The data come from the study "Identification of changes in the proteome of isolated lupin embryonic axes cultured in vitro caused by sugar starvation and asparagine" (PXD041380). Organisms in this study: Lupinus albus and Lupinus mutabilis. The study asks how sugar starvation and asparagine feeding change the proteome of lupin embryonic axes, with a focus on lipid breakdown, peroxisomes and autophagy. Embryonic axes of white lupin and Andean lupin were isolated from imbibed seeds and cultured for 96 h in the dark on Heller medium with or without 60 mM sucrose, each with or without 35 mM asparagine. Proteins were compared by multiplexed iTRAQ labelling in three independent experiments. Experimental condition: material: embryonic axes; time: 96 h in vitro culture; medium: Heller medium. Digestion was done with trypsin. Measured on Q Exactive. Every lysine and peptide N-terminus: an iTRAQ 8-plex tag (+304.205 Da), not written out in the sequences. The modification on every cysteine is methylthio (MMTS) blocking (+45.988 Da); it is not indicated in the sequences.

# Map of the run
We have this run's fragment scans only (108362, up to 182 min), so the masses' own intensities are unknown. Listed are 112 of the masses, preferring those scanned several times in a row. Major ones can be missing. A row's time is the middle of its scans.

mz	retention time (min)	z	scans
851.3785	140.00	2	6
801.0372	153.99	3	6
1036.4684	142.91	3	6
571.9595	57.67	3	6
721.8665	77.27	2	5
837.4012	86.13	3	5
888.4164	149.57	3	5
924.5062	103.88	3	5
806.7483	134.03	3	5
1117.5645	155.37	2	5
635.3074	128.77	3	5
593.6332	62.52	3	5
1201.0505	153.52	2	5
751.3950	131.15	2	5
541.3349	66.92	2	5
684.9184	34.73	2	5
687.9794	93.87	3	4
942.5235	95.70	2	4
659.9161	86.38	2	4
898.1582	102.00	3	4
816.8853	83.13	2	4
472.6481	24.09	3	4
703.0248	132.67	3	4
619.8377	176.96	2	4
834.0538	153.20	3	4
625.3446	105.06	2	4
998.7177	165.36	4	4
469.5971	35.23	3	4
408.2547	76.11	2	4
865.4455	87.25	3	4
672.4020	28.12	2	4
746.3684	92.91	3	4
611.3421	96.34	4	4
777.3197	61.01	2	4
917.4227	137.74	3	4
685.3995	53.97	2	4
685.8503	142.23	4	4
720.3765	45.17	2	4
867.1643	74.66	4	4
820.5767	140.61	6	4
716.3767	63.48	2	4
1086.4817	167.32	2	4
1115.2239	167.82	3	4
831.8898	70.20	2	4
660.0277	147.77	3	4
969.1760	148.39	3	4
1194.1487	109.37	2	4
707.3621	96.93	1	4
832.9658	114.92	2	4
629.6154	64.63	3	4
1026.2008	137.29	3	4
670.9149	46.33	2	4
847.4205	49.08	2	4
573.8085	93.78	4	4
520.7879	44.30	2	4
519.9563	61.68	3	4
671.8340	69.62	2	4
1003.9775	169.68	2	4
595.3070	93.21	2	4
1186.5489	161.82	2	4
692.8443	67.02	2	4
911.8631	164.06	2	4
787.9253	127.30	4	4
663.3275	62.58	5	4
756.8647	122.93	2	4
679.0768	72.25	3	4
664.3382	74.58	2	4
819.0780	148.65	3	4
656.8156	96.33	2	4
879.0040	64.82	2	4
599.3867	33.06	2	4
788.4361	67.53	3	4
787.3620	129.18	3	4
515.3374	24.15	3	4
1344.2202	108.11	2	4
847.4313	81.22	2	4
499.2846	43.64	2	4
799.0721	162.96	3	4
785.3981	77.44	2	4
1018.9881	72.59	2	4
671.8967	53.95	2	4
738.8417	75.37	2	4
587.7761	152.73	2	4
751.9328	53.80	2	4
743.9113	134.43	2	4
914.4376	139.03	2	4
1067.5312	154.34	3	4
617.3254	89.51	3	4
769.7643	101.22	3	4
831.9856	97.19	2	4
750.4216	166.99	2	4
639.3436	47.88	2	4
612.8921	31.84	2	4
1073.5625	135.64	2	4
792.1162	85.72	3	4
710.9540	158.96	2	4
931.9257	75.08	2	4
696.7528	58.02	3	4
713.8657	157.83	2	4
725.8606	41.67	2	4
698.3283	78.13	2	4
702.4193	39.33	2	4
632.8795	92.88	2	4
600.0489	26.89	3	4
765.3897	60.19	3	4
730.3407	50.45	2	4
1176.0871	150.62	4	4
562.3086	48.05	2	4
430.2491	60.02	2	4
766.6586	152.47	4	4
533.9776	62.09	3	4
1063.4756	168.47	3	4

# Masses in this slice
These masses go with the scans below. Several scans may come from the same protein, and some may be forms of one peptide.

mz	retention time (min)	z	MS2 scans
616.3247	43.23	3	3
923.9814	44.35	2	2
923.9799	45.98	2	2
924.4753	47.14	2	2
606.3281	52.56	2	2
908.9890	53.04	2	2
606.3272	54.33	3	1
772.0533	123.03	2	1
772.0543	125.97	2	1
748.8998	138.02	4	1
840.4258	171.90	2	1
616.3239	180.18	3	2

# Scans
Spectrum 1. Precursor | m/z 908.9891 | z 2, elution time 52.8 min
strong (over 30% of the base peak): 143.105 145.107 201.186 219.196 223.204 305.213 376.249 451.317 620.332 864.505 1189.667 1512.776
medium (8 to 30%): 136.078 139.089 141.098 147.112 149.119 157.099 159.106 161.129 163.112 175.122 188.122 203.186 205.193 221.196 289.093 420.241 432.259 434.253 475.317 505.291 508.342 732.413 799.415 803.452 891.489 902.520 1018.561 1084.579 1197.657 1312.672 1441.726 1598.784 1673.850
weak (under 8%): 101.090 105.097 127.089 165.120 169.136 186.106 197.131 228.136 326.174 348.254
Fragment ions: 175.122 y1, 432.259 y4, 799.415 y7, 1084.579 y10, 1197.657 y11, 1312.672 y12, 1441.726 y13, 376.249 b1, 505.291 b2, 1018.561 b7, 348.254 a1, 305.213 tag ion
Rank 1: AEDITAIHTESGIR (0.99)
Protein: Putative galacturan 1,4-alpha-galacturonidase (Lalb_Chr10g0096741, A0A6A5NMY5, Lupinus albus)

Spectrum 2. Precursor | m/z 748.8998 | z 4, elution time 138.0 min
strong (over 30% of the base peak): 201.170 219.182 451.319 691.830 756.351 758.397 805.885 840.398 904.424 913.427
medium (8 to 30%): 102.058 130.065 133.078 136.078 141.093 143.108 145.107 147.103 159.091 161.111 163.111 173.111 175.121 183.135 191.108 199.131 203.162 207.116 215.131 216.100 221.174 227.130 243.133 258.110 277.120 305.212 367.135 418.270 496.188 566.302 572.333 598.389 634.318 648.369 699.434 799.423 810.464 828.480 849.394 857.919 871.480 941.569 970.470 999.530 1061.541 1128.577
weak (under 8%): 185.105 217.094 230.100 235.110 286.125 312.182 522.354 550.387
Fragment ions: 451.319 y1, 598.389 y2, 699.434 y3, 828.480 y4, 941.569 y5, 691.830 b9(2+), 756.351 b10(2+), 805.885 b11(2+), 849.394 b12(2+), 913.427 b13(2+), 810.464 y4-18, 840.398 b12-18(2+), 904.424 b13-18(2+), 216.100 SQ internal, 243.133 LE internal, 258.110 EQ internal, 305.212 tag ion
Rank 1: EDVHPNEQEEVSQILLETFK (0.99)
Protein: alpha,alpha-trehalose-phosphate synthase (UDP-forming) (Lalb_Chr05g0222101, A0A6A4QK71, Lupinus albus)

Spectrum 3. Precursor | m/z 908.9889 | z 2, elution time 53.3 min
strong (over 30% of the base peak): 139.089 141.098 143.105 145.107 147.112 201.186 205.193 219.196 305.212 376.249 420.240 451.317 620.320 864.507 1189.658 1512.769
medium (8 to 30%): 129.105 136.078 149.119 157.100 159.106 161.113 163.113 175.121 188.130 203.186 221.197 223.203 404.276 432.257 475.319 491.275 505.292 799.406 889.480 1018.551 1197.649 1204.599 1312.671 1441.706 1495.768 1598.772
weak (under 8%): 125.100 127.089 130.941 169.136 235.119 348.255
Same precursor as scan 1. Shared peaks include scan 1's b1, b2, y1, y4, y7, y11, y12 and y13.
Fragment ions: 175.121 y1, 432.257 y4, 799.406 y7, 1197.649 y11, 1312.671 y12, 1441.706 y13, 376.249 b1, 505.292 b2, 620.320 b3, 348.255 a1, 305.212 tag ion
Rank 1: AEDITAIHTESGIR (0.90)
Protein: Putative galacturan 1,4-alpha-galacturonidase (Lalb_Chr10g0096741, A0A6A5NMY5, Lupinus albus)

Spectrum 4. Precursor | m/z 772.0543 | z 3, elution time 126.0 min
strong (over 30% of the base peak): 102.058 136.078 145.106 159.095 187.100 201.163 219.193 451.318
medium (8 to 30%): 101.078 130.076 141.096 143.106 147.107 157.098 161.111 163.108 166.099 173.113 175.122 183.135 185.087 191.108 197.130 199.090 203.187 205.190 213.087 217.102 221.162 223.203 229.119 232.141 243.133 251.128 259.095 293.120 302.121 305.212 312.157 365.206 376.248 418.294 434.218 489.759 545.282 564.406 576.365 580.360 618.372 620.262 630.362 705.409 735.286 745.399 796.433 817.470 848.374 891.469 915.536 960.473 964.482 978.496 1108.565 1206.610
Fragment ions: 175.122 y1, 232.141 y2, 620.262 y6, 735.286 y7, 848.374 y8, 576.365 b3, 705.409 b4, 891.469 b6, 978.496 b7, 1206.610 b9, 302.121 y6-17(2+), 305.212 tag ion
Rank 1: SLAEGESVEFLIDADSDGR (0.90)
Protein: Putative transcription factor interactor and regulator CCHC(Zn) family (Lalb_Chr01g0001721, A0A6A5PRL2, Lupinus albus)

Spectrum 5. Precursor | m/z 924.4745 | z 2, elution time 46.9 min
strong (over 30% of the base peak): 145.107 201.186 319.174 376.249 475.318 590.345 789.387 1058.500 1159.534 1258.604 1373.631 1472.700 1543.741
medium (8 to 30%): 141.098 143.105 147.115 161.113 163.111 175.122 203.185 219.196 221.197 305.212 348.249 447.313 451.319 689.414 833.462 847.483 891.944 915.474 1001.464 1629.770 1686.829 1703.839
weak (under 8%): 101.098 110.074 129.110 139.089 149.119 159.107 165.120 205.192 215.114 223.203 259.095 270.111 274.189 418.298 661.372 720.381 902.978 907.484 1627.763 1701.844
Fragment ions: 175.122 y1, 319.174 y3, 789.387 y8, 1001.464 y10, 1159.534 y12, 1258.604 y13, 1373.631 y14, 1472.700 y15, 376.249 b1, 475.318 b2, 590.345 b3, 689.414 b4, 847.483 b6, 915.474 precursor-18(2+), 270.111 GPD internal, 305.212 tag ion
Rank 1: AVDVTGPDGANVQ[Deamidated]GSR (0.85) or AVDVTGPDGAN[Deamidated]VQGSR (0.10)
Protein: Putative transcription factor interactor and regulator CCHC(Zn) family (Lalb_Chr01g0001721, A0A6A5PRL2, Lupinus albus)

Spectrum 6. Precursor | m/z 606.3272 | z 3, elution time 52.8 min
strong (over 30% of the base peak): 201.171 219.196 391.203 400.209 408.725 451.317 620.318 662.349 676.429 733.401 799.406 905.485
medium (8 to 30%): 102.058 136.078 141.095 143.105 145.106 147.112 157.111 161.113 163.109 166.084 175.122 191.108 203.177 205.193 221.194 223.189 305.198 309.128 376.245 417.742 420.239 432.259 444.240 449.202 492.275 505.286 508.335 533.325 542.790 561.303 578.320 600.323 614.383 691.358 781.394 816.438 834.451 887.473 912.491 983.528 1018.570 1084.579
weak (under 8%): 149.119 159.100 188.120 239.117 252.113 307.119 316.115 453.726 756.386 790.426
The same neutral mass as scan 3, in a different charge state. The peaks in common include that scan's b1, b2, b3, y1, y4 and y7.
Fragment ions: 175.122 y1, 432.259 y4, 561.303 y5, 662.349 y6, 799.406 y7, 400.209 y7(2+), 912.491 y8, 983.528 y9, 492.275 y9(2+), 1084.579 y10, 542.790 y10(2+), 376.245 b1, 505.286 b2, 620.318 b3, 733.401 b4, 834.451 b5, 905.485 b6, 1018.570 b7, 578.320 b8(2+), 781.394 y7-18, 391.203 y7-18(2+), 816.438 b5-18, 887.473 b6-18, 756.386 b12-18(2+), 600.323 precursor-18(3+)
Rank 1: AEDITAIHTESGIR (0.99)
Protein: Putative galacturan 1,4-alpha-galacturonidase (Lalb_Chr10g0096741, A0A6A5NMY5, Lupinus albus)

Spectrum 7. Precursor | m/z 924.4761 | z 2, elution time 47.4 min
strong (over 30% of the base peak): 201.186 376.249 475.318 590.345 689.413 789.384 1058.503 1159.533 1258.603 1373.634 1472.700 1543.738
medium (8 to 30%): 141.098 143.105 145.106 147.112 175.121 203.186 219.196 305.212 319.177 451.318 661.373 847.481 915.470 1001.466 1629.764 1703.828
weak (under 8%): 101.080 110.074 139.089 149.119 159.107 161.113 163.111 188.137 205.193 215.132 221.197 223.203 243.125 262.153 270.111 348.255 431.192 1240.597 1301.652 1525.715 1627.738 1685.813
Same precursor as scan 5. The peaks in common include scan 5's y1, y3, y8, y10, y12, y13, y14 and y15.
Fragment ions: 175.121 y1, 262.153 y2, 319.177 y3, 789.384 y8, 1001.466 y10, 1159.533 y12, 1258.603 y13, 1373.634 y14, 1472.700 y15, 376.249 b1, 475.318 b2, 590.345 b3, 689.413 b4, 847.481 b6, 1301.652 b11, 431.192 y4-17, 1240.597 y13-18, 348.255 a1, 915.470 precursor-18(2+), 270.111 GPD internal, 305.212 tag ion
Rank 1: AVDVTGPDGANVQ[Deamidated]GSR (0.98)
Protein: Putative transcription factor interactor and regulator CCHC(Zn) family (Lalb_Chr01g0001721, A0A6A5PRL2, Lupinus albus)

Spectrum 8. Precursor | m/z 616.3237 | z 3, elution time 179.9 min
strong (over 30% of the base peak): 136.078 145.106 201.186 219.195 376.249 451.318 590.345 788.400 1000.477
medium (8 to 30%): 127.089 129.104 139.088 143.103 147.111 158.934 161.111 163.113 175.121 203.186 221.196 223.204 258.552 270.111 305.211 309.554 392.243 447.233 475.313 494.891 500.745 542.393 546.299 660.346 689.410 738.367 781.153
Compared with scan 5, the neutral mass is about 0.99 Da lighter. Shared peaks include scan 5's b1, b2, b3, b4 and y1. Shifted by that mass: that scan's y8 to 788.400, y10 to 1000.477.
Fragment ions: 175.121 y1, 447.233 y4, 546.299 y5, 660.346 y6, 788.400 y8, 1000.477 y10, 500.745 y10(2+), 376.249 b1, 475.313 b2, 590.345 b3, 689.410 b4, 270.111 GPD internal, 305.211 tag ion
Rank 1: AVDVTGPDGANVQGSR (0.99)
Protein: Putative transcription factor interactor and regulator CCHC(Zn) family (Lalb_Chr01g0001721, A0A6A5PRL2, Lupinus albus)

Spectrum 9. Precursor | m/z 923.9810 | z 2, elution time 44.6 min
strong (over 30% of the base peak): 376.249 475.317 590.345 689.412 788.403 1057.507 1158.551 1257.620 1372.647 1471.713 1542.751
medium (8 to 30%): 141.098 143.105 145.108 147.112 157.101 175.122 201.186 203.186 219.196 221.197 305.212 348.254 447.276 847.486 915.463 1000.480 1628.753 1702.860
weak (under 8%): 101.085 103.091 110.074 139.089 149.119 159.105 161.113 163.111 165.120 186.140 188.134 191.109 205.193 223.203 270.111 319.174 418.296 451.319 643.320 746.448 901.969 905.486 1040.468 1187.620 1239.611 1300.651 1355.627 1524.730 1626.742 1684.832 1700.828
The same neutral mass as scan 8, at another charge, but 135 min earlier. Recurring here: scan 8's b1, b2, b3, b4, y1, y8 and y10.
Fragment ions: 175.122 y1, 319.174 y3, 788.403 y8, 1000.480 y10, 1057.507 y11, 1158.551 y12, 1257.620 y13, 1372.647 y14, 1471.713 y15, 376.249 b1, 475.317 b2, 590.345 b3, 689.412 b4, 847.486 b6, 1187.620 b10, 643.320 y6-17, 1040.468 y11-17, 1239.611 y13-18, 1355.627 y14-17, 348.254 a1, 915.463 precursor-17(2+), 270.111 GPD internal, 305.212 tag ion
Rank 1: AVDVTGPDGANVQGSR (0.99)
Protein: Putative transcription factor interactor and regulator CCHC(Zn) family (Lalb_Chr01g0001721, A0A6A5PRL2, Lupinus albus)

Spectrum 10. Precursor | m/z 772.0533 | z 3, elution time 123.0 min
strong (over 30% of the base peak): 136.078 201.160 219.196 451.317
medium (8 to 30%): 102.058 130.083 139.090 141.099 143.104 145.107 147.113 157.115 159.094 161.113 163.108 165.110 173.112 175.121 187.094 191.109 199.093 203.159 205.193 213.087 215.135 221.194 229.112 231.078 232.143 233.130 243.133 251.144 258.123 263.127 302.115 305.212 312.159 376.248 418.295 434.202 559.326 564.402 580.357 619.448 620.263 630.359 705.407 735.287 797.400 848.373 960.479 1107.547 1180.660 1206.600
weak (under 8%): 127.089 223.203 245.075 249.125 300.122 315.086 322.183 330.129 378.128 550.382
The same precursor as scan 4, but 3 min earlier. Recurring here: scan 4's b4, b9, y1, y2, y6, y7 and y8.
Fragment ions: 175.121 y1, 232.143 y2, 434.202 y4, 620.263 y6, 735.287 y7, 848.373 y8, 705.407 b4, 1206.600 b9, 960.479 b7-18, 305.212 tag ion
Rank 1: SLAEGESVEFLIDADSDGR (0.90)
Protein: Putative transcription factor interactor and regulator CCHC(Zn) family (Lalb_Chr01g0001721, A0A6A5PRL2, Lupinus albus)

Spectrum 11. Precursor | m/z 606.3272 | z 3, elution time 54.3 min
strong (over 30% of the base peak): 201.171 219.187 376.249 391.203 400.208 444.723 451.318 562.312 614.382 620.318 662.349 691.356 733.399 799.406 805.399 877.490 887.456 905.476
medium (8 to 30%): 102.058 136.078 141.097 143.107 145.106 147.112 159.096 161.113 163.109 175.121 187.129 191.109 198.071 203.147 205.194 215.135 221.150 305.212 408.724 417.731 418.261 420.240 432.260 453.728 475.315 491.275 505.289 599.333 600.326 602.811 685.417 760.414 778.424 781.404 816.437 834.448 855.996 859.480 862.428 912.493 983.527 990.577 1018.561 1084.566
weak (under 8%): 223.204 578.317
The same precursor as scan 6, but 2 min later. The peaks in common include scan 6's y1, y4, y6, y7, y7(2+), y8, y9 and y10.
Fragment ions: 175.121 y1, 432.260 y4, 662.349 y6, 799.406 y7, 400.208 y7(2+), 912.493 y8, 983.527 y9, 1084.566 y10, 599.333 y11(2+), 376.249 b1, 505.289 b2, 620.318 b3, 733.399 b4, 834.448 b5, 905.476 b6, 1018.561 b7, 578.317 b8(2+), 781.404 y7-18, 391.203 y7-18(2+), 816.437 b5-18, 877.490 a6, 990.577 a7, 600.326 precursor-18(3+), 305.212 tag ion
Rank 1: AEDITAIHTESGIR (0.99)
Protein: Putative galacturan 1,4-alpha-galacturonidase (Lalb_Chr10g0096741, A0A6A5NMY5, Lupinus albus)

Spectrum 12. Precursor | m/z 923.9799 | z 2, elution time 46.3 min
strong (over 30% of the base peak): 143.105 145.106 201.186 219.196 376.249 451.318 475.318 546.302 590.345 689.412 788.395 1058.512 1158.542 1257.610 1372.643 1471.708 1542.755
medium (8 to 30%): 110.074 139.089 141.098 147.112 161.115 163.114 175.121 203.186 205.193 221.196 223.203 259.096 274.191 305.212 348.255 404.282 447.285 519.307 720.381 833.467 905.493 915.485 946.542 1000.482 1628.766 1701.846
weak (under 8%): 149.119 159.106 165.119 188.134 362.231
The same precursor as scan 9, but 2 min later. Shared peaks include that scan's b4, y1, y8, y10, y12, y13, y14 and y15.
Fragment ions: 175.121 y1, 546.302 y5, 788.395 y8, 1000.482 y10, 1158.542 y12, 1257.610 y13, 1372.643 y14, 1471.708 y15, 376.249 b1, 475.318 b2, 590.345 b3, 689.412 b4, 348.255 a1, 305.212 tag ion
Rank 1: AVDVTGPDGANVQGSR (0.99)
Protein: Putative transcription factor interactor and regulator CCHC(Zn) family (Lalb_Chr01g0001721, A0A6A5PRL2, Lupinus albus)

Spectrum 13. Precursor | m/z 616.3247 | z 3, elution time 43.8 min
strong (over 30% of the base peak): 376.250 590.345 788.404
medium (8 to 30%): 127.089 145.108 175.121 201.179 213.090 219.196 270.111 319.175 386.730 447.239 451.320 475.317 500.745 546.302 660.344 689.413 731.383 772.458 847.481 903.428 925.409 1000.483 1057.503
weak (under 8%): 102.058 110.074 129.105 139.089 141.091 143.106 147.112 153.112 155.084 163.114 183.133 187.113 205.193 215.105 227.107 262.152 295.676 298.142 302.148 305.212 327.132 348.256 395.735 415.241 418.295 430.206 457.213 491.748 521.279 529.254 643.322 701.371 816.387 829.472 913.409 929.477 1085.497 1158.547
The same precursor as scan 8, but 136 min earlier. Recurring here: that scan's b4, y1, y4, y5, y6, y8, y10 and y10(2+).
Fragment ions: 175.121 y1, 262.152 y2, 319.175 y3, 447.239 y4, 546.302 y5, 660.344 y6, 731.383 y7, 788.404 y8, 903.428 y9, 1000.483 y10, 500.745 y10(2+), 1057.503 y11, 529.254 y11(2+), 1158.547 y12, 376.250 b1, 475.317 b2, 590.345 b3, 689.413 b4, 847.481 b6, 302.148 y3-17, 430.206 y4-17, 643.322 y6-17, 772.458 b5-18, 829.472 b6-18, 348.256 a1, 327.132 GPDG internal, 305.212 tag ion
Rank 1: AVDVTGPDGANVQGSR (0.99)
Protein: Putative transcription factor interactor and regulator CCHC(Zn) family (Lalb_Chr01g0001721, A0A6A5PRL2, Lupinus albus)

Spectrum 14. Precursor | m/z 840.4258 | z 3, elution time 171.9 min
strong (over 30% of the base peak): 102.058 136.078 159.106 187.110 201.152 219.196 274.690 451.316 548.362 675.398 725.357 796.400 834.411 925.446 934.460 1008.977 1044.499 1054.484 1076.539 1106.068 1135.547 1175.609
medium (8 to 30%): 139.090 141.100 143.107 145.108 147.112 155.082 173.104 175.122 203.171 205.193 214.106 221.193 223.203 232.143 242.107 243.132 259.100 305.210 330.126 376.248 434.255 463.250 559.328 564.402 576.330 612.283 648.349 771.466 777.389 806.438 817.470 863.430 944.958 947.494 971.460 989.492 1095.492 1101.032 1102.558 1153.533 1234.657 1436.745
Fragment ions: none
Rank 1: none found

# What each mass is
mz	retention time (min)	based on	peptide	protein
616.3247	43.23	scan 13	AVDVTGPDGANVQGSR	Putative transcription factor interactor and regulator CCHC(Zn) family (A0A6A5PRL2)
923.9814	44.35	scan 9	AVDVTGPDGANVQGSR	Putative transcription factor interactor and regulator CCHC(Zn) family (A0A6A5PRL2)
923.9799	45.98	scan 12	AVDVTGPDGANVQGSR	Putative transcription factor interactor and regulator CCHC(Zn) family (A0A6A5PRL2)
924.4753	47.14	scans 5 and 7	AVDVTGPDGANVQ[Deamidated]GSR	Putative transcription factor interactor and regulator CCHC(Zn) family (A0A6A5PRL2)
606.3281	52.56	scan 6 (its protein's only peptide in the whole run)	AEDITAIHTESGIR	Putative galacturan 1,4-alpha-galacturonidase (A0A6A5NMY5) (rests on one peptide)
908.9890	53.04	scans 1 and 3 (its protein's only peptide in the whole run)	AEDITAIHTESGIR	Putative galacturan 1,4-alpha-galacturonidase (A0A6A5NMY5) (rests on one peptide)
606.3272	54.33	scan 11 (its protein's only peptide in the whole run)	AEDITAIHTESGIR	Putative galacturan 1,4-alpha-galacturonidase (A0A6A5NMY5) (rests on one peptide)
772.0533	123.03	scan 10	SLAEGESVEFLIDADSDGR	Putative transcription factor interactor and regulator CCHC(Zn) family (A0A6A5PRL2)
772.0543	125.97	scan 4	SLAEGESVEFLIDADSDGR	Putative transcription factor interactor and regulator CCHC(Zn) family (A0A6A5PRL2)
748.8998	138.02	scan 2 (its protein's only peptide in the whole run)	EDVHPNEQEEVSQILLETFK	alpha,alpha-trehalose-phosphate synthase (UDP-forming) (A0A6A4QK71) (rests on one peptide)
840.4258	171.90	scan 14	unknown	-
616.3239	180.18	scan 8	AVDVTGPDGANVQGSR	Putative transcription factor interactor and regulator CCHC(Zn) family (A0A6A5PRL2)

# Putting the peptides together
- Scans 4, 5, 7, 8, 9, 10, 12 and 13: 2 peptides of Putative transcription factor interactor and regulator CCHC(Zn) family (Lalb_Chr01g0001721, A0A6A5PRL2, Lupinus albus). These scans cover residues 45-63 and 66-81 of its 206 residues.